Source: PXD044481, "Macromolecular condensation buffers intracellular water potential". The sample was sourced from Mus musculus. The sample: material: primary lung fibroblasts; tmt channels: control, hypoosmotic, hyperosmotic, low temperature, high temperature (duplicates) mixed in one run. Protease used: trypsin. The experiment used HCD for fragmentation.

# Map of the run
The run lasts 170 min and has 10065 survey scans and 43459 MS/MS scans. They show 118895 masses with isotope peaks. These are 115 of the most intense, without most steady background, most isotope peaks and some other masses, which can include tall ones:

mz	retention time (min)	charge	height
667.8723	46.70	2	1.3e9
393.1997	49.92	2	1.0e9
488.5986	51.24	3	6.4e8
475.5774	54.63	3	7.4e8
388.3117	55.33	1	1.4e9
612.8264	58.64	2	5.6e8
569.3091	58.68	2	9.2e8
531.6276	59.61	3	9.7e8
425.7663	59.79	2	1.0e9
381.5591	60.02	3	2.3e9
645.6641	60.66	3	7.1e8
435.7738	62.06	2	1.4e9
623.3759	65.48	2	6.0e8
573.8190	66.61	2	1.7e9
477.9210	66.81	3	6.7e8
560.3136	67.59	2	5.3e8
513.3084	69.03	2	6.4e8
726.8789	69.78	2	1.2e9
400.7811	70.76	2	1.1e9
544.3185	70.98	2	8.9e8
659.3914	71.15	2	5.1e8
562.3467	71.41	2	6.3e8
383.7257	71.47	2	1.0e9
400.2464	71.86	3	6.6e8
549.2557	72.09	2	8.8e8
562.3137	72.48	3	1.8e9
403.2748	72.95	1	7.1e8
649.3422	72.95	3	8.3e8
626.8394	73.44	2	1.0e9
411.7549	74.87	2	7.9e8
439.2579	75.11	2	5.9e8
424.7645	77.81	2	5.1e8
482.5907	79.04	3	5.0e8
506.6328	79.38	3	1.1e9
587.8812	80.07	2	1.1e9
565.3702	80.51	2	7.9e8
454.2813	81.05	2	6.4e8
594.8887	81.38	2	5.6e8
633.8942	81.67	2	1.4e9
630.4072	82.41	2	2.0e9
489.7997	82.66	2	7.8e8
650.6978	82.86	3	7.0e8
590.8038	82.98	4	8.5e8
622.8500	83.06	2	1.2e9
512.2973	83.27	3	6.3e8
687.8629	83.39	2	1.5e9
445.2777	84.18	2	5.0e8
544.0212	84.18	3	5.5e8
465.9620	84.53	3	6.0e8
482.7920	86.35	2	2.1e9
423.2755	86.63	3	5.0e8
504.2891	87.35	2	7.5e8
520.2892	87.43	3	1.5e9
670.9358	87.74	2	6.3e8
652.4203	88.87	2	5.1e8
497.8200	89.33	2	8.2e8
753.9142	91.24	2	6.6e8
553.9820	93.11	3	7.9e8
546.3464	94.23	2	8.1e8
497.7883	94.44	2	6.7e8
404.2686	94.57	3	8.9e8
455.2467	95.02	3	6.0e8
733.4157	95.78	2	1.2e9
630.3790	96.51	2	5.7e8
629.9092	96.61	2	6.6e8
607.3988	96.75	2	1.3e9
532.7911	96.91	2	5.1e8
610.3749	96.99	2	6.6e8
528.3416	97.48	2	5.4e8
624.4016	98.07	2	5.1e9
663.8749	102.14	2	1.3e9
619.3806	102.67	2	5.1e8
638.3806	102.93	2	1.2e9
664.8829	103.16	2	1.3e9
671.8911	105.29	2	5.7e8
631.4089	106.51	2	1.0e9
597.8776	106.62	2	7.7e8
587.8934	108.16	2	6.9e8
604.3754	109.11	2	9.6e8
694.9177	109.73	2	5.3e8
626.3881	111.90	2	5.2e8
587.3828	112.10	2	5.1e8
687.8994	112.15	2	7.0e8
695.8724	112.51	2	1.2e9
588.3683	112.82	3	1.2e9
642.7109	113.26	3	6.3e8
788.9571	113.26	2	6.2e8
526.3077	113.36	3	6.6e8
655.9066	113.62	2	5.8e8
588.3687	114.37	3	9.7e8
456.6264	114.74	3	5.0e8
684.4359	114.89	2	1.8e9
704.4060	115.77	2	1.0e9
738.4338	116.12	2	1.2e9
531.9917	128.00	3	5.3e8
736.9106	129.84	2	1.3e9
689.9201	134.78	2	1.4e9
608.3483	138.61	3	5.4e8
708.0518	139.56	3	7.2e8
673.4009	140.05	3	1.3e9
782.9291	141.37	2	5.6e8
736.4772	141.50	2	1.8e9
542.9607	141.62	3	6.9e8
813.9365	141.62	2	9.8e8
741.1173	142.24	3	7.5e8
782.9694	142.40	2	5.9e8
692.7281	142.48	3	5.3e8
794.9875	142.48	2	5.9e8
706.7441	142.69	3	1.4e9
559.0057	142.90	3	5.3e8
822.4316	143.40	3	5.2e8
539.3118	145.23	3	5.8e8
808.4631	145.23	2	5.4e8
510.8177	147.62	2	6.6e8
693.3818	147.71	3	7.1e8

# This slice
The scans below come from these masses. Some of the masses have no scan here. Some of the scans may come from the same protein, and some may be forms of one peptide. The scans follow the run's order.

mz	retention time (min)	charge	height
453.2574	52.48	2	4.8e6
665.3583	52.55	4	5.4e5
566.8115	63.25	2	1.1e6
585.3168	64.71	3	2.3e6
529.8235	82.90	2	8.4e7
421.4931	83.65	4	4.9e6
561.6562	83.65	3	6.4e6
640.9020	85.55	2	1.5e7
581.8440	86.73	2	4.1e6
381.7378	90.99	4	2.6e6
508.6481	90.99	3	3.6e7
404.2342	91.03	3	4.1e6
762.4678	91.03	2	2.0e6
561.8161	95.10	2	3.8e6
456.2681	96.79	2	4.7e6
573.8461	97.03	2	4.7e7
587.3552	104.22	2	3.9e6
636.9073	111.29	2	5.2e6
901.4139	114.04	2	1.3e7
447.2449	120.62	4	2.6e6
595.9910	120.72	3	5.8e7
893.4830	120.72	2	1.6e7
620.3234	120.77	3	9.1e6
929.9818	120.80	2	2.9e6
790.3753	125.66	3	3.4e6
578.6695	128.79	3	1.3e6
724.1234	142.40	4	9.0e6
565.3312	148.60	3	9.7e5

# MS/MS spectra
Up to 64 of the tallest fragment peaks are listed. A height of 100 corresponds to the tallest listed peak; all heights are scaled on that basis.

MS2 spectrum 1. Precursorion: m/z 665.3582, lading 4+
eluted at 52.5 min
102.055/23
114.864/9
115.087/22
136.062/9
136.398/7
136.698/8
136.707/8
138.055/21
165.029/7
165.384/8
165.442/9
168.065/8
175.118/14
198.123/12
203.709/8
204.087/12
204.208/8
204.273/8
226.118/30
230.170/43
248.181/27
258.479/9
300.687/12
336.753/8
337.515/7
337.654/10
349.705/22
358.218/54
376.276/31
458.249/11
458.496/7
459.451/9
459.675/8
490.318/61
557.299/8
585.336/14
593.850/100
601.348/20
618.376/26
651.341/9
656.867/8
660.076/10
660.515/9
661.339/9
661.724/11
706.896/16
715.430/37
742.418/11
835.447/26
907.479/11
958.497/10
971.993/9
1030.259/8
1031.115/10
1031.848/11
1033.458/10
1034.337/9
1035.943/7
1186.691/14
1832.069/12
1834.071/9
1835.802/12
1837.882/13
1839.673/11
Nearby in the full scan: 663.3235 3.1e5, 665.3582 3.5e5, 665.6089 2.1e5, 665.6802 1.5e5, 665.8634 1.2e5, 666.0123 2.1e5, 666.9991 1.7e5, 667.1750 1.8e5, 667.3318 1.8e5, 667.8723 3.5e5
Peptide call: (+229.16)-RK(+229.16)AEQDPEAADSGEPQNK(+229.16) via the M+1 peak
Confidence: 0.99
Other contenders: none found
Protein: Telomeric repeat-binding factor 2-interacting protein 1 (Terf2ip, Q91VL8)
Annotated peaks: 102.055 imm E, 198.123 internal PQ-CO, 226.118 internal PQ, 230.170 tag ion, 349.705 y4-NH3++, 358.218 y4++, 376.276 y1, 490.318 y2, 557.299 b11+++, 585.336 b6-NH3++, 593.850 b6++, 601.348 y3-NH3, 618.376 y3, 706.896 b8++, 715.430 y4, 742.418 b9++, 835.447 b11++, 907.479 b13++, 971.993 b14++, 1186.691 b6

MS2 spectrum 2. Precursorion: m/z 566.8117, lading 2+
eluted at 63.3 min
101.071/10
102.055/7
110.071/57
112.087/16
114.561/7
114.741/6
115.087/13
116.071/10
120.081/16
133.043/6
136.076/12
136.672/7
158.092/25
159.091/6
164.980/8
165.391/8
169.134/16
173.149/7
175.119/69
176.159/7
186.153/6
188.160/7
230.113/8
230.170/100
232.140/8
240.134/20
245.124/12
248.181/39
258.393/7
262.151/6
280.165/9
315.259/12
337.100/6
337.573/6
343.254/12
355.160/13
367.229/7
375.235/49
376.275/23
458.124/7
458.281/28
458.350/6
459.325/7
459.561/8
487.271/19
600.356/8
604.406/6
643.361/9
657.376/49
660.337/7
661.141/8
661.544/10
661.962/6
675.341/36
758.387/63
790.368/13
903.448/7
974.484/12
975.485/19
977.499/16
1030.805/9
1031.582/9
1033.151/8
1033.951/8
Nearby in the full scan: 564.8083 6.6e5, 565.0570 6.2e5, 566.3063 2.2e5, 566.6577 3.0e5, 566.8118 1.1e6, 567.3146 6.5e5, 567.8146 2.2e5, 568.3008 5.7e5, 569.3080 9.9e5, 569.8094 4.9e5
Peptide call: (+229.16)-LDAGGDLSR
Confidence: 0.99
Other contenders: none found
Protein: Kazal-type serine protease inhibitor domain-containing protein 1 (Kazald1, Q8BJ66)
Annotated peaks: 112.087 imm R-NH3, 158.092 y1-NH3, 175.119 y1, 230.170 tag ion, 245.124 y2-NH3, 262.151 y2, 315.259 a1, 343.254 b1, 375.235 y3, 458.281 b2, 643.361 b5, 675.341 y7, 758.387 b6, 790.368 y8

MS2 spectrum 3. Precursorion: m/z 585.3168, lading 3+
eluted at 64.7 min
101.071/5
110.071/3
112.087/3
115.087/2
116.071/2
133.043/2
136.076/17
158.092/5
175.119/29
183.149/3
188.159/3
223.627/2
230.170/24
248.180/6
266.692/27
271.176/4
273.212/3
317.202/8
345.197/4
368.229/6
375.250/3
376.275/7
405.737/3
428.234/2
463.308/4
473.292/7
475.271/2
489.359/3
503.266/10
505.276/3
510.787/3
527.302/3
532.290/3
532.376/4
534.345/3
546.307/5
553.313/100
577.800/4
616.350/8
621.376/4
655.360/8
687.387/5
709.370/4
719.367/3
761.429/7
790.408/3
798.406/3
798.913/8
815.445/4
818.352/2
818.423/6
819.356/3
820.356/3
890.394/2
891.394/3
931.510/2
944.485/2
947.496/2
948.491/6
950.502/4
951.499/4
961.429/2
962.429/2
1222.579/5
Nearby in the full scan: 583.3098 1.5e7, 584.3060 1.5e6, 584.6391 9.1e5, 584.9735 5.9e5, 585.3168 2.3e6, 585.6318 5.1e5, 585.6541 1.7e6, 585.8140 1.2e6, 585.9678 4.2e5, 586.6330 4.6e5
Peptide call: (+229.16)-SGELAQEYDK(+229.16)R
Confidence: 0.90
Other contenders: none found
Protein: Structural maintenance of chromosomes protein 1A (Smc1a, Q9CU62)
Annotated peaks: 101.071 imm Q, 112.087 imm R-NH3, 136.076 imm Y, 158.092 y1-NH3, 175.119 y1, 230.170 tag ion, 266.692 y2++, 317.202 b1, 405.737 y4++, 475.271 a3, 503.266 b3, 532.376 y2, 616.350 b4, 687.387 b5, 815.445 b6, 944.485 b7, 1222.579 b9

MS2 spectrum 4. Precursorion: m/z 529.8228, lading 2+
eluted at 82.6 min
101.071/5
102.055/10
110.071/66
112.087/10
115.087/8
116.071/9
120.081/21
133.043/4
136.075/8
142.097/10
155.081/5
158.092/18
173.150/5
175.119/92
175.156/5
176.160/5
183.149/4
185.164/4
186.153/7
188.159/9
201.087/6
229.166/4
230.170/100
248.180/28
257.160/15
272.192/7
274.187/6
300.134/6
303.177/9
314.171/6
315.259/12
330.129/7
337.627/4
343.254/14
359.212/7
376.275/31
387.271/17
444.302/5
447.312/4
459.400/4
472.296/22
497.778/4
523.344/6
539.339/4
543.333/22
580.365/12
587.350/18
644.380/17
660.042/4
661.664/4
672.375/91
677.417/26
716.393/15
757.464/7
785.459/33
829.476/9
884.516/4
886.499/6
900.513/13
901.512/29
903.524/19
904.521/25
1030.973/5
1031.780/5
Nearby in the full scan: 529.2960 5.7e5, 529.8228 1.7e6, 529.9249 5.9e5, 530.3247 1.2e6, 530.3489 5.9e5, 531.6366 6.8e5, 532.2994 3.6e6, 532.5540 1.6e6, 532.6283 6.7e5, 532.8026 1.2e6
Peptide call: (+229.16)-LEAEIVR
Confidence: 0.99
Other contenders: none found
Protein: Sphingosine-1-phosphate lyase 1 (Sgpl1, Q8R0X7)
Annotated peaks: 102.055 imm E, 112.087 imm R-NH3, 158.092 y1-NH3, 175.119 y1, 230.170 tag ion, 257.160 y2-NH3, 274.187 y2, 314.171 internal AEI, 315.259 a1, 330.129 internal EAE, 343.254 b1, 387.271 y3, 444.302 a2, 472.296 b2, 543.333 b3, 587.350 y5, 644.380 a4, 672.375 b4, 716.393 y6, 757.464 a5, 785.459 b5

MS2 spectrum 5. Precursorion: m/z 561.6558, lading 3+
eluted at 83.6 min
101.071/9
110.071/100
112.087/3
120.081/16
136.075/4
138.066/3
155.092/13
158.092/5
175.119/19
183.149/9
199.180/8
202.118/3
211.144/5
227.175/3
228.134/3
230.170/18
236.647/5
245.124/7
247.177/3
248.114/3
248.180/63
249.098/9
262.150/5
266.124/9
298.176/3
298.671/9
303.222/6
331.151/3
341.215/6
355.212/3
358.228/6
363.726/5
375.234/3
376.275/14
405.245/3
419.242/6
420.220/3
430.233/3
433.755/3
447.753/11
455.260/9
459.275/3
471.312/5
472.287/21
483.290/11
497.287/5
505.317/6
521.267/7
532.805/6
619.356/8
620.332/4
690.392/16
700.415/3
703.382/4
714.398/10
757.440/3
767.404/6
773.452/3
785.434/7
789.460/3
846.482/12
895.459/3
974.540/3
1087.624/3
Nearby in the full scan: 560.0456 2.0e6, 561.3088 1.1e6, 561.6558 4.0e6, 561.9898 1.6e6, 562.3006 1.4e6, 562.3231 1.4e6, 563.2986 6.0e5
Peptide call: (+229.16)-HQTLQGVAFPISR
Confidence: 0.99
Other contenders: none found
Protein: Twinfilin-1 (Twf1, Q91YR1)
Annotated peaks: 101.071 imm Q, 110.071 imm H, 112.087 imm R-NH3, 120.081 imm F, 158.092 y1-NH3, 175.119 y1, 183.149 internal PI-CO, 211.144 internal PI, 228.134 y4-NH3++, 230.170 tag ion, 236.647 y4++, 245.124 y2-NH3, 262.150 y2, 298.176 internal PIS, 298.671 b3++, 355.212 b4++, 375.234 y3, 419.242 b5++, 447.753 b6++, 455.260 y4-NH3, 472.287 y4, 497.287 b7++, 532.805 b8++, 619.356 y5, 690.392 y6, 789.460 y7, 846.482 y8, 974.540 y9, 1087.624 y10

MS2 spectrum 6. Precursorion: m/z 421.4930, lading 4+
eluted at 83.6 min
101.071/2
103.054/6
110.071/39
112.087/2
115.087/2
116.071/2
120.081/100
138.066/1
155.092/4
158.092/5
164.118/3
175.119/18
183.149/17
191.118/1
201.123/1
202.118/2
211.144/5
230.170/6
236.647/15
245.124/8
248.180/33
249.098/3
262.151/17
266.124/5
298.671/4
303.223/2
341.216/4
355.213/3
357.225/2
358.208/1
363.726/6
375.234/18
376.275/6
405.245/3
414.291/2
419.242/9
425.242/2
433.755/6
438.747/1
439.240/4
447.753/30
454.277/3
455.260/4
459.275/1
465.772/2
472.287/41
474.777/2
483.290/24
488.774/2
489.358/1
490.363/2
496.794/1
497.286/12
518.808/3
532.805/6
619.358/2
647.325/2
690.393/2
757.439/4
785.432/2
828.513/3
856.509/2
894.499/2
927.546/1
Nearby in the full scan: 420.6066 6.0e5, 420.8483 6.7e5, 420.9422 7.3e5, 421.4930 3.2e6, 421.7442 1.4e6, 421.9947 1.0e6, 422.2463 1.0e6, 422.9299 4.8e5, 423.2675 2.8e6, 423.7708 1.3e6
Same neutral mass as scan 5, in a different charge state and at about the same time. Recurring here: that scan's b8++, y1, y2, y3, y4, y4++, y5 and y6.
Peptide call: (+229.16)-HQTLQGVAFPISR
Confidence: 0.99
Other contenders: none found
Protein: Twinfilin-1 (Twf1, Q91YR1)
Annotated peaks: 101.071 imm Q, 110.071 imm H, 112.087 imm R-NH3, 120.081 imm F, 158.092 y1-NH3, 175.119 y1, 183.149 internal PI-CO, 201.123 internal IS, 211.144 internal PI, 230.170 tag ion, 236.647 y4++, 245.124 y2-NH3, 262.151 y2, 298.671 b3++, 355.213 b4++, 357.225 y3-H2O, 358.208 y3-NH3, 375.234 y3, 419.242 b5++, 438.747 b6-H2O++, 439.240 b6-NH3++, 447.753 b6++, 454.277 y4-H2O, 455.260 y4-NH3, 472.287 y4, 488.774 b7-NH3++, 497.286 b7++, 532.805 b8++, 619.358 y5, 690.393 y6, 894.499 b6

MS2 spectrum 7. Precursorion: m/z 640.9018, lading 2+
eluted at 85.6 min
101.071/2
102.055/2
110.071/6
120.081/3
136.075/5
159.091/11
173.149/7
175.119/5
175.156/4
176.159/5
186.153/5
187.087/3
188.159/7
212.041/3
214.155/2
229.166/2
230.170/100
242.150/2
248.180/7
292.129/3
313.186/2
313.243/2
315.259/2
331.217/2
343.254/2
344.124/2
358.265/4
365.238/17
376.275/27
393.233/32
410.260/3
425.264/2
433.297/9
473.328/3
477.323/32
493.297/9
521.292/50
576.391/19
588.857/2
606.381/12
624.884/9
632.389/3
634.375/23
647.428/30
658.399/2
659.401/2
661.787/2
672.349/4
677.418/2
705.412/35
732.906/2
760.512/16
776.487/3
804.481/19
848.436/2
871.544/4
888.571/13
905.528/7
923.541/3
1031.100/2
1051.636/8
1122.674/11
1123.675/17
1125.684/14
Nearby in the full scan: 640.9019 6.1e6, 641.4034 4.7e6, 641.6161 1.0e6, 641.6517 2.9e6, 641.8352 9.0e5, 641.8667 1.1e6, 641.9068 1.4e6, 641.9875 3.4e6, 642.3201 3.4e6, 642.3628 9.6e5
Peptide call: (+229.16)-YQIAVTK(+229.16)
Confidence: 0.85
Other contenders: (+229.16)-YQLAVTK(+229.16) (0.10)
Protein: Structural maintenance of chromosomes protein 1A (Smc1a, Q9CU62) (or a close relative)
Annotated peaks, taking the likeliest candidate: 101.071 imm Q, 136.075 imm Y, 214.155 internal QI-CO, 230.170 tag ion, 242.150 internal QI, 313.186 internal QIA, 358.265 y1-H2O, 365.238 a1, 376.275 y1, 393.233 b1, 477.323 y2, 493.297 a2, 521.292 b2, 576.391 y3, 606.381 a3, 632.389 prec-NH3++, 634.375 b3, 647.428 y4, 677.418 a4, 705.412 b4, 760.512 y5, 776.487 a5, 804.481 b5, 871.544 y6-NH3, 888.571 y6, 905.528 b6

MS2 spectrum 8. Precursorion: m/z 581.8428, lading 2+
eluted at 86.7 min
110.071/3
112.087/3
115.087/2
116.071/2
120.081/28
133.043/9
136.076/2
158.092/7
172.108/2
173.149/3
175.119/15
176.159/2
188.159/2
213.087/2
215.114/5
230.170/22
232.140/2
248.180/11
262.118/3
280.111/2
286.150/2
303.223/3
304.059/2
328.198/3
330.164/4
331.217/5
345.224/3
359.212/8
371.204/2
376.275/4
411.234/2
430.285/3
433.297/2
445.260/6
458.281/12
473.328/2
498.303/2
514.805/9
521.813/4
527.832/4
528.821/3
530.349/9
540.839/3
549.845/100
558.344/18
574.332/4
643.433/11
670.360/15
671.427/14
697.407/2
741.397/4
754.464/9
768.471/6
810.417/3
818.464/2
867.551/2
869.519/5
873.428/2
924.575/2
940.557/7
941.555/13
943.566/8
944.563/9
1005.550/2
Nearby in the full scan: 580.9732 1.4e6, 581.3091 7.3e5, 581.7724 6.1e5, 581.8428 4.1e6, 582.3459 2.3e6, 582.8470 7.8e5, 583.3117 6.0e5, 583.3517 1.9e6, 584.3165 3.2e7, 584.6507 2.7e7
Peptide call: (+229.16)-TGGIIM(+15.99)LGR
Confidence: 0.99
Other contenders: none found
Protein: Acetoacetyl-CoA synthetase (Aacs, Q9D2R0)
Annotated peaks: 112.087 imm R-NH3, 158.092 y1-NH3, 175.119 y1, 215.114 y2-NH3, 230.170 tag ion, 232.140 y2, 303.223 a1, 328.198 y3-NH3, 331.217 b1, 345.224 y3, 445.260 b3, 530.349 a4, 549.845 prec-CH4SO++, 558.344 b4, 643.433 a5, 671.427 b5, 754.464 b6-CH4SO, 768.471 y8-CH4SO, 818.464 b6, 867.551 b7-CH4SO, 924.575 b8-CH4SO

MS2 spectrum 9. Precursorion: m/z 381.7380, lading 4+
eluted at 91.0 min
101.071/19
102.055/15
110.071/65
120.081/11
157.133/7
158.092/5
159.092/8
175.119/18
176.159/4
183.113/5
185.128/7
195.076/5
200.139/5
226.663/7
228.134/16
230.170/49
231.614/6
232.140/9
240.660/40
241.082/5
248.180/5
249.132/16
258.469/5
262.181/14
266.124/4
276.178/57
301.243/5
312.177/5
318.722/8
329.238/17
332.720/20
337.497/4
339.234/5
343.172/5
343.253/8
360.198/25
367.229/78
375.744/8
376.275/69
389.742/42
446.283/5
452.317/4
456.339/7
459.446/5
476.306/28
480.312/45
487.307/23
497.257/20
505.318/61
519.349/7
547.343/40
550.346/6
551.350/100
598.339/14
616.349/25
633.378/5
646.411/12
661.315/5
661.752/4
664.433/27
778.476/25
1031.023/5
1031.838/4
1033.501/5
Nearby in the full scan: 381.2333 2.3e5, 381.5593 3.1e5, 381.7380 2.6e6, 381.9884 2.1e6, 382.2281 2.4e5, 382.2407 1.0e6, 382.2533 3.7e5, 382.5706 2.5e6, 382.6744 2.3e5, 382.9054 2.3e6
Peptide call: (+229.16)-HLALNLQEK(+229.16)
Confidence: 0.99
Other contenders: none found
Protein: Structural maintenance of chromosomes protein 1A (Smc1a, Q9CU62)
Annotated peaks: 101.071 imm Q, 102.055 imm E, 110.071 imm H, 157.133 internal LA-CO, 185.128 internal LA, 200.139 internal LN-CO, 228.134 internal LN, 230.170 tag ion, 240.660 b2++, 276.178 b3++, 332.720 b4++, 339.234 a1, 367.229 b1, 376.275 y1, 389.742 b5++, 446.283 b6++, 452.317 a2, 480.312 b2, 487.307 y2-H2O, 505.318 y2, 551.350 b3, 616.349 y3-NH3, 633.378 y3, 664.433 b4, 778.476 b5

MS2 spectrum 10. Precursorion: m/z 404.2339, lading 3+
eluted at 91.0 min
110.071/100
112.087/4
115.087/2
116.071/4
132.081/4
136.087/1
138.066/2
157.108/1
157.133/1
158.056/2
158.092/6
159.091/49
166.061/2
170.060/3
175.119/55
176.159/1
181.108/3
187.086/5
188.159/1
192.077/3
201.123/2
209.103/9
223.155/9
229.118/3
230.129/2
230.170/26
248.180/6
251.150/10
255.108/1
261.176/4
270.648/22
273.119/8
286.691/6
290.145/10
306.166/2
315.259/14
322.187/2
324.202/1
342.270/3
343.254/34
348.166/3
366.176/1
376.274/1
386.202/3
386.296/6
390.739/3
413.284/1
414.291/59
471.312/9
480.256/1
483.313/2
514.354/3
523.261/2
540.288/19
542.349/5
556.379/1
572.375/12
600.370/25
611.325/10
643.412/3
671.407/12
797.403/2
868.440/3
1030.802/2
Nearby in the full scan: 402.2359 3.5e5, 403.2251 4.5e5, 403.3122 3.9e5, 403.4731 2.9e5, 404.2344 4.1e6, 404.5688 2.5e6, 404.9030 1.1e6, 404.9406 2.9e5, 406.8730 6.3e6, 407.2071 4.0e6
Peptide call: (+229.16)-IAWAHLDR
Confidence: 0.99
Other contenders: none found
Protein: Transcription elongation factor, mitochondrial (Tefm, Q5SSK3)
Annotated peaks: 110.071 imm H, 112.087 imm R-NH3, 157.108 y1-H2O, 158.092 y1-NH3, 159.091 imm W, 175.119 y1, 181.108 internal AH-CO, 201.123 internal LD-CO, 209.103 internal AH, 223.155 internal HL-CO, 229.118 internal LD, 230.170 tag ion, 251.150 internal HL, 270.648 y4++, 273.119 y2-NH3, 290.145 y2, 306.166 y5++, 315.259 a1, 322.187 internal AHL, 343.254 b1, 366.176 internal HLD, 386.202 y3-NH3, 386.296 a2, 414.291 b2, 523.261 y4-NH3, 540.288 y4, 572.375 a3, 600.370 b3, 611.325 y5, 643.412 a4, 671.407 b4, 797.403 y6, 868.440 y7

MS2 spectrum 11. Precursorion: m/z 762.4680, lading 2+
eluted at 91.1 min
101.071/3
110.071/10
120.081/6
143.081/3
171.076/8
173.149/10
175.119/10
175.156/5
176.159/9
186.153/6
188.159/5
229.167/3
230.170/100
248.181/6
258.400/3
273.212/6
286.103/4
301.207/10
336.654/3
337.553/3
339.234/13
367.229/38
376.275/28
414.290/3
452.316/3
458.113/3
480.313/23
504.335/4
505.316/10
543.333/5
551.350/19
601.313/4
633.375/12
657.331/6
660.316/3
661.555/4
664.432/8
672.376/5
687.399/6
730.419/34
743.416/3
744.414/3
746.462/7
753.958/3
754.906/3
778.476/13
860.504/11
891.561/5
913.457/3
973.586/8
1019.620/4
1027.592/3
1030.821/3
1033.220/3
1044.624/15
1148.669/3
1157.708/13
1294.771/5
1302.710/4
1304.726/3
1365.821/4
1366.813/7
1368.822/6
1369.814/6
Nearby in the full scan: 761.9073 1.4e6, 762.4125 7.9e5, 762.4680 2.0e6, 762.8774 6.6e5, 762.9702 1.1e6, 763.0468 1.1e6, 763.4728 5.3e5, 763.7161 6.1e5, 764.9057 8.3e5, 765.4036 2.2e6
Same neutral mass as scan 9, at another charge and at about the same time. Recurring here: scan 9's b1, b2, b3, b4, b5, y1, y2 and y3.
Peptide call: (+229.16)-HLALNLQEK(+229.16)
Confidence: 0.99
Other contenders: none found
Protein: Structural maintenance of chromosomes protein 1A (Smc1a, Q9CU62)
Annotated peaks: 101.071 imm Q, 110.071 imm H, 230.170 tag ion, 339.234 a1, 367.229 b1, 376.275 y1, 452.316 a2, 480.313 b2, 505.316 y2, 551.350 b3, 633.375 y3, 664.432 b4, 746.462 y4, 753.958 prec-NH3++, 778.476 b5, 860.504 y5, 891.561 b6, 973.586 y6, 1019.620 b7, 1027.592 y7-NH3, 1044.624 y7, 1148.669 b8, 1157.708 y8

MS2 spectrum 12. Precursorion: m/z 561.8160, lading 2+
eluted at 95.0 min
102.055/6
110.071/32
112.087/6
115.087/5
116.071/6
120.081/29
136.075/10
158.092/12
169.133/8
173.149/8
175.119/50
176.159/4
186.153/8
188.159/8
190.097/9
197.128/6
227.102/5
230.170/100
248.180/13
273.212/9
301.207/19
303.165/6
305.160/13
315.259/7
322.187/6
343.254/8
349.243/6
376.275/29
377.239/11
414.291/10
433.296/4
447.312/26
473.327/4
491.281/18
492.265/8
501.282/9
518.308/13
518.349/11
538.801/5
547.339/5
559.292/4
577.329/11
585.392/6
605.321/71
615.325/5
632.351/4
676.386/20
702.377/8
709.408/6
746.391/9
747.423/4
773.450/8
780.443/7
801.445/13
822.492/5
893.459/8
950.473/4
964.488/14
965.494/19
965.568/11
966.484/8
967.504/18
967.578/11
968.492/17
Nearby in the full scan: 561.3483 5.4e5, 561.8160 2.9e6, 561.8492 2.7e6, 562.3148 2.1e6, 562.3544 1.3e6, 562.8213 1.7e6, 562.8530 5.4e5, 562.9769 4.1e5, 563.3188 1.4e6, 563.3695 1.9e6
Peptide call: (+229.16)-FNNPVFR
Confidence: 0.99
Other contenders: none found
Protein: E3 ubiquitin-protein ligase RNF31 (Rnf31, Q924T7)
Annotated peaks: 112.087 imm R-NH3, 120.081 imm F, 158.092 y1-NH3, 175.119 y1, 230.170 tag ion, 305.160 y2-NH3, 322.187 y2, 349.243 a1, 377.239 b1, 491.281 b2, 501.282 y4-NH3, 518.308 y4, 577.329 a3, 605.321 b3, 615.325 y5-NH3, 632.351 y5, 702.377 b4, 746.391 y6, 773.450 a5, 801.445 b5

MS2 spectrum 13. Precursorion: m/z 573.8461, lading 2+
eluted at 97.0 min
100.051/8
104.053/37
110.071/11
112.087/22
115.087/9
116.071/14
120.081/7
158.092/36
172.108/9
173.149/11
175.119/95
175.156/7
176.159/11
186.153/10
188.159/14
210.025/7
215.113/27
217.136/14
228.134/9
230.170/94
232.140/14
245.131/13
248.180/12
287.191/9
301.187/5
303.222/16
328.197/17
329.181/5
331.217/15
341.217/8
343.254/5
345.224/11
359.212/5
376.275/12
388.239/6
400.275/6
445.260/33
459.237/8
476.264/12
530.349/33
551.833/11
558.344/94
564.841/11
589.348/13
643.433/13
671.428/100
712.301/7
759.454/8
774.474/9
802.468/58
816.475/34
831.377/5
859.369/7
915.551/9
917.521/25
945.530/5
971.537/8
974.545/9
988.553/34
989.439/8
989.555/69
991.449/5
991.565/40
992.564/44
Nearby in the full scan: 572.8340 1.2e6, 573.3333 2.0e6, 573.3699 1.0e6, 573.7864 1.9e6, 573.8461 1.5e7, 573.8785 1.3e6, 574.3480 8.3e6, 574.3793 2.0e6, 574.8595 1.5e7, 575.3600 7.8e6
Against scan 8, the neutral mass is about 15.99 Da lighter. Shared peaks include scan 8's b1, b3, b4, b5, y1, y2 and y3. Moved by the same mass: scan 8's b6 to 802.468.
Peptide call: (+229.16)-TGGIIMLGR
Confidence: 0.99
Other contenders: none found
Protein: Acetoacetyl-CoA synthetase (Aacs, Q9D2R0)
Annotated peaks: 104.053 imm M, 112.087 imm R-NH3, 158.092 y1-NH3, 175.119 y1, 215.113 y2-NH3, 217.136 internal IM-CO, 228.134 internal GGI, 230.170 tag ion, 232.140 y2, 245.131 internal IM, 303.222 a1, 328.197 y3-NH3, 331.217 b1, 341.217 internal GGII, 345.224 y3, 388.239 b2, 445.260 b3, 459.237 y4-NH3, 476.264 y4, 530.349 a4, 558.344 b4, 564.841 prec-H2O++, 589.348 y5, 643.433 a5, 671.428 b5, 759.454 y7, 774.474 a6, 802.468 b6, 816.475 y8, 915.551 b7

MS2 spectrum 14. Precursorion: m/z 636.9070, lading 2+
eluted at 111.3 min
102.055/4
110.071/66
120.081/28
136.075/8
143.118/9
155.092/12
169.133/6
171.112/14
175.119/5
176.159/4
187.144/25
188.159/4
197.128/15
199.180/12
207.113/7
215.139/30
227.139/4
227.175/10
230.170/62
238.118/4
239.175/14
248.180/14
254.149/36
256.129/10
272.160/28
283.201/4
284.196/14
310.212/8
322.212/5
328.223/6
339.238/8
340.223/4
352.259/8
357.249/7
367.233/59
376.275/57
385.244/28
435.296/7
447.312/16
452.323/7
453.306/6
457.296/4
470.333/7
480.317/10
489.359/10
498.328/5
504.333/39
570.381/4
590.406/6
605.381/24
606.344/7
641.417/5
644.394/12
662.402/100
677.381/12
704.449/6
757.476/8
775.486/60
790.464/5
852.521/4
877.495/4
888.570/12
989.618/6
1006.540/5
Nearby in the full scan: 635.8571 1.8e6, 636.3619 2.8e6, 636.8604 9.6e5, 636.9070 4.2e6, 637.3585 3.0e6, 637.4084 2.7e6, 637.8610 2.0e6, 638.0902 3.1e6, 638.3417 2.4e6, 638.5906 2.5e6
Peptide call: IGITILGTGAK(+229.16)
Confidence: 0.99
Other contenders: none found
Protein: Acetoacetyl-CoA synthetase (Aacs, Q9D2R0)
Annotated peaks: 143.118 a2, 171.112 b2, 187.144 internal IT-CO, 197.128 internal IT-H2O, 199.180 internal IL-CO, 215.139 internal IT, 227.175 internal IL, 230.170 tag ion, 254.149 internal GIT-H2O, 272.160 internal GIT, 284.196 b3, 310.212 internal ITI-H2O, 328.223 internal ITI, 357.249 a4, 367.233 b4-H2O, 376.275 y1, 385.244 b4, 447.312 y2, 470.333 a5, 480.317 b5-H2O, 498.328 b5, 504.333 y3, 605.381 y4, 644.394 y5-H2O, 662.402 y5, 757.476 y6-H2O, 775.486 y6, 888.570 y7, 989.618 y8

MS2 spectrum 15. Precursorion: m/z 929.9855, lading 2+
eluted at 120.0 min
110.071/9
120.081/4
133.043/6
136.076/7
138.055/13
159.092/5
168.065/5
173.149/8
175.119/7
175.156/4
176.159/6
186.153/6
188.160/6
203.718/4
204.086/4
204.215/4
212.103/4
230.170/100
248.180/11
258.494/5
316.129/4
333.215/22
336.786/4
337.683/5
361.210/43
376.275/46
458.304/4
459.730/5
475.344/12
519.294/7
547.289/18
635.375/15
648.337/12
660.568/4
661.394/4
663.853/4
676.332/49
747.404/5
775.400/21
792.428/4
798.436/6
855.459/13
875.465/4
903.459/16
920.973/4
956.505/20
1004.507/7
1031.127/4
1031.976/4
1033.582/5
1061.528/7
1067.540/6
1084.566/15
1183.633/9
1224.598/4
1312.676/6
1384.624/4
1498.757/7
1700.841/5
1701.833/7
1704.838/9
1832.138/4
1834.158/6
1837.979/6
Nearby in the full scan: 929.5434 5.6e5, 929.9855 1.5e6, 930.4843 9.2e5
Peptide call: (+229.16)-MWEVQTGYC(+57.02)VK(+229.16)
Confidence: 0.99
Other contenders: none found
Protein: Platelet-activating factor acetylhydrolase IB subunit beta (Pafah1b1, P63005)
Annotated peaks: 133.043 imm C(cam), 136.076 imm Y, 159.092 imm W, 230.170 tag ion, 316.129 internal WE, 333.215 a1, 361.210 b1, 376.275 y1, 475.344 y2, 519.294 a2, 547.289 b2, 635.375 y3, 648.337 a3, 676.332 b3, 747.404 a4, 775.400 b4, 798.436 y4, 855.459 y5, 875.465 a5, 903.459 b5, 920.973 prec-H2O++, 956.505 y6, 1004.507 b6, 1061.528 b7, 1067.540 y7-NH3, 1084.566 y7, 1183.633 y8, 1224.598 b8, 1312.676 y9, 1384.624 b9, 1498.757 y10

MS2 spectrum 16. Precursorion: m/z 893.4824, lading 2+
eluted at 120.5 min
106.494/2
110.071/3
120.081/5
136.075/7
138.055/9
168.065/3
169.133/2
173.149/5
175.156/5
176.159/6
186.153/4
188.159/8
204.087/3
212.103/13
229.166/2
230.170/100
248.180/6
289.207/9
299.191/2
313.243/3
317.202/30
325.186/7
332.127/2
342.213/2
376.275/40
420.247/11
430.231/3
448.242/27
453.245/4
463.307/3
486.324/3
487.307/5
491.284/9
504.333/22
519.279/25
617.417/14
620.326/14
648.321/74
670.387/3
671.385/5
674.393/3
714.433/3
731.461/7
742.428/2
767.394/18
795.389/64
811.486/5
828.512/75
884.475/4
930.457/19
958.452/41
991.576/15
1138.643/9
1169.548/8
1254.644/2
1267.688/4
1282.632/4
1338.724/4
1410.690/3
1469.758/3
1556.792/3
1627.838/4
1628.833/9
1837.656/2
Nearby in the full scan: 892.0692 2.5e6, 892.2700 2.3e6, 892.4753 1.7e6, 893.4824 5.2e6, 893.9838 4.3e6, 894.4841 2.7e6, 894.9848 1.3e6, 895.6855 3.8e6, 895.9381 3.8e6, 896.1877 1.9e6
Peptide call: (+229.16)-SMAEFYPNLQK(+229.16)
Confidence: 0.99
Other contenders: none found
Protein: StAR-related lipid transfer protein 5 (Stard5, Q9EPQ7)
Annotated peaks: 120.081 imm F, 136.075 imm Y, 212.103 internal PN, 230.170 tag ion, 289.207 a1, 317.202 b1, 325.186 internal PNL, 332.127 internal MAE, 376.275 y1, 420.247 a2, 430.231 b2-H2O, 448.242 b2, 453.245 internal PNLQ, 486.324 y2-H2O, 487.307 y2-NH3, 491.284 a3, 504.333 y2, 519.279 b3, 617.417 y3, 620.326 a4, 648.321 b4, 714.433 y4-NH3, 731.461 y4, 767.394 a5, 795.389 b5, 811.486 y5-NH3, 828.512 y5, 884.475 prec-H2O++, 930.457 a6, 958.452 b6, 991.576 y6, 1138.643 y7, 1169.548 b8, 1254.644 a9, 1267.688 y8, 1282.632 b9, 1338.724 y9, 1410.690 b10, 1469.758 y10

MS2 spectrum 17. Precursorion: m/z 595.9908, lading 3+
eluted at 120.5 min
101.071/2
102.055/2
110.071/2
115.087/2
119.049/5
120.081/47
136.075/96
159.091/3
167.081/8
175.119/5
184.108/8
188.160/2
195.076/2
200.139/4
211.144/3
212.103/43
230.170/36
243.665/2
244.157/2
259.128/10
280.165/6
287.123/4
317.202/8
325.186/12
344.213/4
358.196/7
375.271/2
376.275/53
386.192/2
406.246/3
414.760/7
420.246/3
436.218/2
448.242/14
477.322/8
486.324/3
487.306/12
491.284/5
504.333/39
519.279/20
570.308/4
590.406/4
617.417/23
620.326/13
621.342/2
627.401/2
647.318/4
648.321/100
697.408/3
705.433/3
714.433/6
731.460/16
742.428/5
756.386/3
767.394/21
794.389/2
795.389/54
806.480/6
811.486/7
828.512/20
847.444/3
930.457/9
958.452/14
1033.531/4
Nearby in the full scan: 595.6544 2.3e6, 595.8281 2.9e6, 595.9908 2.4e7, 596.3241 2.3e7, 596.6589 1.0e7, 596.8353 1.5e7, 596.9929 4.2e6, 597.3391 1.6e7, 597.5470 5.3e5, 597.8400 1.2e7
The same neutral mass as scan 16, in a different charge state and at about the same time. Shared peaks include scan 16's b4, b5, b6, y1, y2, y3, y4 and y5.
Peptide call: (+229.16)-SMAEFYPNLQK(+229.16)
Confidence: 0.99
Other contenders: none found
Protein: StAR-related lipid transfer protein 5 (Stard5, Q9EPQ7)
Annotated peaks: 101.071 imm Q, 102.055 imm E, 120.081 imm F, 136.075 imm Y, 184.108 internal PN-CO, 212.103 internal PN, 230.170 tag ion, 244.157 y2-NH3++, 317.202 b1, 325.186 internal PNL, 376.275 y1, 406.246 y5-NH3++, 414.760 y5++, 420.246 a2, 448.242 b2, 486.324 y2-H2O, 487.306 y2-NH3, 491.284 a3, 504.333 y2, 519.279 b3, 617.417 y3, 620.326 a4, 648.321 b4, 714.433 y4-NH3, 731.460 y4, 767.394 a5, 795.389 b5, 811.486 y5-NH3, 828.512 y5, 930.457 a6, 958.452 b6

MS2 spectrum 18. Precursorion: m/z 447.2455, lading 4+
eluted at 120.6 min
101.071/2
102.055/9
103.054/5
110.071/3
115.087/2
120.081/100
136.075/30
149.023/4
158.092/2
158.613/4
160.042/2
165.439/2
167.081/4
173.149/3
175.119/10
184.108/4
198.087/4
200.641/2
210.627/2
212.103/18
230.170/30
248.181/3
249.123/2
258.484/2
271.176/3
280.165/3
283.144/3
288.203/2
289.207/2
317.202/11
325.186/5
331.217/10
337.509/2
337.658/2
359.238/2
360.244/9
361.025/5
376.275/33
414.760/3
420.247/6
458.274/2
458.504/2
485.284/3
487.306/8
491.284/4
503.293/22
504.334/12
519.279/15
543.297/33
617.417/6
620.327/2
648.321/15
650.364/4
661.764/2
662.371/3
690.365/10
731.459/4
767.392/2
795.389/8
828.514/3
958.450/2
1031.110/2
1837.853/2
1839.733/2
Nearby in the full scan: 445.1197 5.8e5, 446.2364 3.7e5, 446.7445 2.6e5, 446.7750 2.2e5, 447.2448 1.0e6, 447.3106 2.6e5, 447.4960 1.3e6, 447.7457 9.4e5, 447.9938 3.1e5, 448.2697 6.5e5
The same neutral mass as scan 17, in a different charge state and at about the same time. Shared peaks include scan 17's b5, b6, y1, y2, y3, y4, y5 and y5++.
Peptide call: (+229.16)-SMAEFYPNLQK(+229.16)
Confidence: 0.99
Other contenders: none found
Protein: StAR-related lipid transfer protein 5 (Stard5, Q9EPQ7)
Annotated peaks: 101.071 imm Q, 102.055 imm E, 120.081 imm F, 136.075 imm Y, 184.108 internal PN-CO, 212.103 internal PN, 230.170 tag ion, 289.207 a1, 317.202 b1, 325.186 internal PNL, 376.275 y1, 414.760 y5++, 420.247 a2, 487.306 y2-NH3, 491.284 a3, 504.334 y2, 519.279 b3, 617.417 y3, 620.327 a4, 648.321 b4, 731.459 y4, 767.392 a5, 795.389 b5, 828.514 y5, 958.450 b6

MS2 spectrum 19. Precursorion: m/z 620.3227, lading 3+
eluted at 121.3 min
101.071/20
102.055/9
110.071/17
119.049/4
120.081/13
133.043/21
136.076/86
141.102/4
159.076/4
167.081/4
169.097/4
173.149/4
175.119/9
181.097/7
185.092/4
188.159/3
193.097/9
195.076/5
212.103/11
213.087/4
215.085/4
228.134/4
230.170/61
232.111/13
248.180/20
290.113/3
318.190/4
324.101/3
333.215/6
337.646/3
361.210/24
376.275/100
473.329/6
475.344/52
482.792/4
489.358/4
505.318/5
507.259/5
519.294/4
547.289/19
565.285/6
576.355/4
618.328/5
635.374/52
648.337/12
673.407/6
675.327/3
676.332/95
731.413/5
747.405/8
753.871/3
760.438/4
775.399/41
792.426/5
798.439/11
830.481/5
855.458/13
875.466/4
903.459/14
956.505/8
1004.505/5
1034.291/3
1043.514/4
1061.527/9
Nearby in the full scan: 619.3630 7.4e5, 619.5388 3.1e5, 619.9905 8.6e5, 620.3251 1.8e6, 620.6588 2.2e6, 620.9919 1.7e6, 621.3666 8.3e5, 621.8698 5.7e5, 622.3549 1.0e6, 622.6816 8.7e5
Same neutral mass as scan 15, at another charge. Shared peaks include that scan's b6, b7, y1, y2, y3, y4, y5 and y6.
Peptide call: (+229.16)-MWEVQTGYC(+57.02)VK(+229.16)
Confidence: 0.99
Other contenders: none found
Protein: Platelet-activating factor acetylhydrolase IB subunit beta (Pafah1b1, P63005)
Annotated peaks: 101.071 imm Q, 102.055 imm E, 133.043 imm C(cam), 136.076 imm Y, 159.076 internal TG, 228.134 internal VQ, 230.170 tag ion, 318.190 y3++, 324.101 internal YC(+57.02), 333.215 a1, 361.210 b1, 376.275 y1, 475.344 y2, 519.294 a2, 547.289 b2, 635.374 y3, 648.337 a3, 676.332 b3, 747.405 a4, 775.399 b4, 798.439 y4, 855.458 y5, 875.466 a5, 903.459 b5, 956.505 y6, 1004.505 b6, 1043.514 b7-H2O, 1061.527 b7

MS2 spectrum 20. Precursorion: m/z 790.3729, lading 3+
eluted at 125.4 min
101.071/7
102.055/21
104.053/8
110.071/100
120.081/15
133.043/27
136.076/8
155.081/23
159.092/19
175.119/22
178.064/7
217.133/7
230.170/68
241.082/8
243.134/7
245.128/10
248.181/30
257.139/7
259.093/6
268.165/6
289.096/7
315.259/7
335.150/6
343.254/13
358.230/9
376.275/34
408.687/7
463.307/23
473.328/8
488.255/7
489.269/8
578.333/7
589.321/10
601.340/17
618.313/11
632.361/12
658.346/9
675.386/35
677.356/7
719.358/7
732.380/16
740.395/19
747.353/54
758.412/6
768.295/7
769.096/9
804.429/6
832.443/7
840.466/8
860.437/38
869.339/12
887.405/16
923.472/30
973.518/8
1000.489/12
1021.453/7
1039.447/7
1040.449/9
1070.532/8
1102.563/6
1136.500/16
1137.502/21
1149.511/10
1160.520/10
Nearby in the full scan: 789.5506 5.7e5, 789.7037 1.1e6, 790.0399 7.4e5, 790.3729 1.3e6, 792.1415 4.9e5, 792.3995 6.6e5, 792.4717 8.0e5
Peptide call: (+229.16)-EEIMEC(+57.02)QVMWEPDSK(+229.16)
Confidence: 0.90
Other contenders: none found
Protein: Acetoacetyl-CoA synthetase (Aacs, Q9D2R0)
Annotated peaks: 101.071 imm Q, 102.055 imm E, 104.053 imm M, 133.043 imm C(cam), 159.092 imm W, 230.170 tag ion, 376.275 y1, 463.307 y2, 488.255 b2, 578.333 y3, 601.340 b3, 675.386 y4, 732.380 b4, 804.429 y5, 1021.453 b6, 1149.511 b7
Probable co-eluting peptide: (+229.16)-QMEELIEEPGLTC(+57.02)C(+57.02)IC(+57.02)R [z=3] - 175.119 y1, 335.150 y2, 489.269 b2, 618.313 b3, 747.353 b4, 768.295 y5, 860.437 b5, 869.339 y6, 973.518 b6, 1039.447 y8, 1102.563 b7, 1136.500 y9

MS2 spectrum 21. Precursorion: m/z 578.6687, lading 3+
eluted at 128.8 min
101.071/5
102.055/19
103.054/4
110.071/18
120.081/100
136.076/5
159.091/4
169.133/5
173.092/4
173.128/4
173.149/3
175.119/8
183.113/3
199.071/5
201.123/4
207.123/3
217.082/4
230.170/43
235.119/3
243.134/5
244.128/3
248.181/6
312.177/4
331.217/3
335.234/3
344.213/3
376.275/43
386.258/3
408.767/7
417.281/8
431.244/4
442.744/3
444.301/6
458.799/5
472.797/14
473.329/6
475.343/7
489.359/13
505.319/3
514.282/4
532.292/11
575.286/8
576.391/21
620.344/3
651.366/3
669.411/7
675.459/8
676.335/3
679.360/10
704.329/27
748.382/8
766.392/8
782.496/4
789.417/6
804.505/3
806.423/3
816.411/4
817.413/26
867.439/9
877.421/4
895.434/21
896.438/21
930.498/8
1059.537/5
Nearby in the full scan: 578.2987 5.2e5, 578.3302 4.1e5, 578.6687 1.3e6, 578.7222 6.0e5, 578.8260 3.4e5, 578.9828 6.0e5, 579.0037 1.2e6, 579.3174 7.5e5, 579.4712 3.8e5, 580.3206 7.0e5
Peptide call: (+229.16)-TEDELLEVSLK(+229.16)
Confidence: 0.99
Other contenders: none found
Protein: Liver carboxylesterase 1 (Ces1, Q8VCC2)
Annotated peaks: 102.055 imm E, 230.170 tag ion, 331.217 b1, 376.275 y1, 489.359 y2, 575.286 b3, 576.391 y3, 675.459 y4, 676.335 a4, 704.329 b4, 789.417 a5, 804.505 y5, 817.413 b5, 930.498 b6, 1059.537 b7

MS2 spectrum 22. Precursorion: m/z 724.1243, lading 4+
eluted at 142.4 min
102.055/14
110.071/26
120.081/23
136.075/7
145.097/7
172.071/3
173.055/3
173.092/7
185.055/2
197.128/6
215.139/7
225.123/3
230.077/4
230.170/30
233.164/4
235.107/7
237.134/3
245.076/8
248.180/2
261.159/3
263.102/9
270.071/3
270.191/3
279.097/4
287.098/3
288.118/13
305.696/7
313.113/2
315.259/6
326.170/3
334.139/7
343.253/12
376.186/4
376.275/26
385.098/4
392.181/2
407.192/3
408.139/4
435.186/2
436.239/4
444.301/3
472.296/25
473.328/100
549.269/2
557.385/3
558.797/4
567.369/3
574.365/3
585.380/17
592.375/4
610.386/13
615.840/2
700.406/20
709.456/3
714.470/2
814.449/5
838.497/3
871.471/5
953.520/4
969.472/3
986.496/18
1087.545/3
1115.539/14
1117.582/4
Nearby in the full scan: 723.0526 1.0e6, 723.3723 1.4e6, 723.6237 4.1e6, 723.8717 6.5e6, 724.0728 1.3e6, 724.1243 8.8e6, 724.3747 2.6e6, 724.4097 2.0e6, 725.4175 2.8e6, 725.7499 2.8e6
Peptide call: (+229.16)-IEIDNGDELTADFLYDEVHPK(+229.16) via the M+2 peak
Confidence: 0.99
Other contenders: none found
Protein: Twinfilin-1 (Twf1, Q91YR1)
Annotated peaks: 102.055 imm E, 110.071 imm H, 120.081 imm F, 136.075 imm Y, 145.097 internal TA-CO, 172.071 internal NG, 173.055 internal GD, 173.092 internal TA, 197.128 internal LT-H2O, 215.139 internal LT, 230.077 internal DN, 230.170 tag ion, 233.164 internal FL-CO, 235.107 internal DF-CO, 237.134 internal VH, 245.076 internal DE, 261.159 internal FL, 263.102 internal DF, 279.097 internal YD, 287.098 internal DNG, 288.118 internal TAD, 305.696 y3++, 315.259 a1, 334.139 internal ADF, 343.253 b1, 376.186 internal DFL, 376.275 y1, 392.181 internal LYD, 408.139 internal YDE, 435.186 internal TADF, 444.301 a2, 472.296 b2, 473.328 y2, 557.385 a3, 558.797 y7++, 567.369 b3-H2O, 585.380 b3, 592.375 y3-H2O, 610.386 y3, 700.406 b4, 709.456 y4, 814.449 b5, 838.497 y5, 871.471 b6, 953.520 y6, 969.472 b7-NH3, 986.496 b7, 1087.545 a8, 1115.539 b8

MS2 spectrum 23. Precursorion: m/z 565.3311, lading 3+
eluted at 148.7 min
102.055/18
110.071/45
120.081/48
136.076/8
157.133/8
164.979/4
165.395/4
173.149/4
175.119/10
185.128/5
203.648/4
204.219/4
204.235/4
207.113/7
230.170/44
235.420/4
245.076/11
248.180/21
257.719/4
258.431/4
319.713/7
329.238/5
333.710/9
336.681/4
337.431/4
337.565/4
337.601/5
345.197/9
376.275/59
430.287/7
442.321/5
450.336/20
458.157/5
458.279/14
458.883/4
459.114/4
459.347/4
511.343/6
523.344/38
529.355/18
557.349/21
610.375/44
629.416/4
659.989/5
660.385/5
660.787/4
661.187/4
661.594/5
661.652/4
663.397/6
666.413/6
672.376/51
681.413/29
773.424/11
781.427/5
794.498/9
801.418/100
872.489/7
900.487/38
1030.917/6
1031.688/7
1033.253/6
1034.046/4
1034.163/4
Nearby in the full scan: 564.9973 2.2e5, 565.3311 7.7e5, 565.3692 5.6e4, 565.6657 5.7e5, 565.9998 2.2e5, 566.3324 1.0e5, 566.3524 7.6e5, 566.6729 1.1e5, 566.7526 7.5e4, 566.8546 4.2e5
Peptide call: (+229.16)-DLVDEVLASFK(+229.16)
Confidence: 0.99
Other contenders: none found
Protein: Ubiquitin carboxyl-terminal hydrolase 53 (Usp53, P15975)
Annotated peaks: 102.055 imm E, 120.081 imm F, 157.133 internal LA-CO, 185.128 internal LA, 230.170 tag ion, 245.076 internal DE, 345.197 b1, 376.275 y1, 430.287 a2, 458.279 b2, 523.344 y2, 529.355 a3, 557.349 b3, 610.375 y3, 663.397 y4-H2O, 672.376 b4, 681.413 y4, 773.424 a5, 794.498 y5, 801.418 b5, 872.489 a6, 900.487 b6

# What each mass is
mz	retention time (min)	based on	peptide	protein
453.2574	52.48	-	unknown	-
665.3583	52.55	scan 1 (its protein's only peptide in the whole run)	(+229.16)-RK(+229.16)AEQDPEAADSGEPQNK(+229.16) via the M+1 peak	Terf2ip (rests on one peptide)
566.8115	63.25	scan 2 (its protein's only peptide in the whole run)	(+229.16)-LDAGGDLSR	Kazald1 (rests on one peptide)
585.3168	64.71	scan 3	(+229.16)-SGELAQEYDK(+229.16)R	Smc1a
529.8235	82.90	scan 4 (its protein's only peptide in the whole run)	(+229.16)-LEAEIVR	Sgpl1 (rests on one peptide)
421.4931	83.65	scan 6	(+229.16)-HQTLQGVAFPISR	Twf1
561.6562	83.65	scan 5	(+229.16)-HQTLQGVAFPISR	Twf1
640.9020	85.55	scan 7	(+229.16)-YQIAVTK(+229.16)	Smc1a (or a close relative)
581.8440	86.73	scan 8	(+229.16)-TGGIIM(+15.99)LGR	Aacs
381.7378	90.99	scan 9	(+229.16)-HLALNLQEK(+229.16)	Smc1a
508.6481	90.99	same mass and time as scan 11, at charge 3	(+229.16)-HLALNLQEK(+229.16)	Smc1a
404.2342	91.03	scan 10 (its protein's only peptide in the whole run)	(+229.16)-IAWAHLDR	Tefm (rests on one peptide)
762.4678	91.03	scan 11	(+229.16)-HLALNLQEK(+229.16)	Smc1a
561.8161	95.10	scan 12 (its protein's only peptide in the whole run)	(+229.16)-FNNPVFR	Rnf31 (rests on one peptide)
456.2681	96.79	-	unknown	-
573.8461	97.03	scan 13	(+229.16)-TGGIIMLGR	Aacs
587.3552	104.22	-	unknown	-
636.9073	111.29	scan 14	IGITILGTGAK(+229.16)	Aacs
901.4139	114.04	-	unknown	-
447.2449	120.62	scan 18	(+229.16)-SMAEFYPNLQK(+229.16)	Stard5
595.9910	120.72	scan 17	(+229.16)-SMAEFYPNLQK(+229.16)	Stard5
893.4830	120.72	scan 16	(+229.16)-SMAEFYPNLQK(+229.16)	Stard5
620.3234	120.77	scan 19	(+229.16)-MWEVQTGYC(+57.02)VK(+229.16)	Pafah1b1
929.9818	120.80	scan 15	(+229.16)-MWEVQTGYC(+57.02)VK(+229.16)	Pafah1b1
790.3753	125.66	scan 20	(+229.16)-EEIMEC(+57.02)QVMWEPDSK(+229.16)	Aacs
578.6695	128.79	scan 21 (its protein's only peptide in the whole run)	(+229.16)-TEDELLEVSLK(+229.16)	Ces1 (rests on one peptide)
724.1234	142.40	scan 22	(+229.16)-IEIDNGDELTADFLYDEVHPK(+229.16) via the M+2 peak	Twf1
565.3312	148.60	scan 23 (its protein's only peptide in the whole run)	(+229.16)-DLVDEVLASFK(+229.16)	Usp53 (rests on one peptide)

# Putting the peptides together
- Scans 3, 7, 9 and 11: 3 peptides of Structural maintenance of chromosomes protein 1A (Smc1a, Q9CU62). These scans cover residues 161-171, 530-536 and 726-734 of its 1233 residues. 1 of the peptides could also come from a close relative.
- Scans 5, 6 and 22: 2 peptides of Twinfilin-1 (Twf1, Q91YR1). These scans cover residues 172-184 and 295-315 of its 350 residues.
- Scans 8, 13, 14 and 20: 3 peptides of Acetoacetyl-CoA synthetase (Aacs, Q9D2R0). These scans cover residues 10-24, 373-383 and 531-539 of its 672 residues.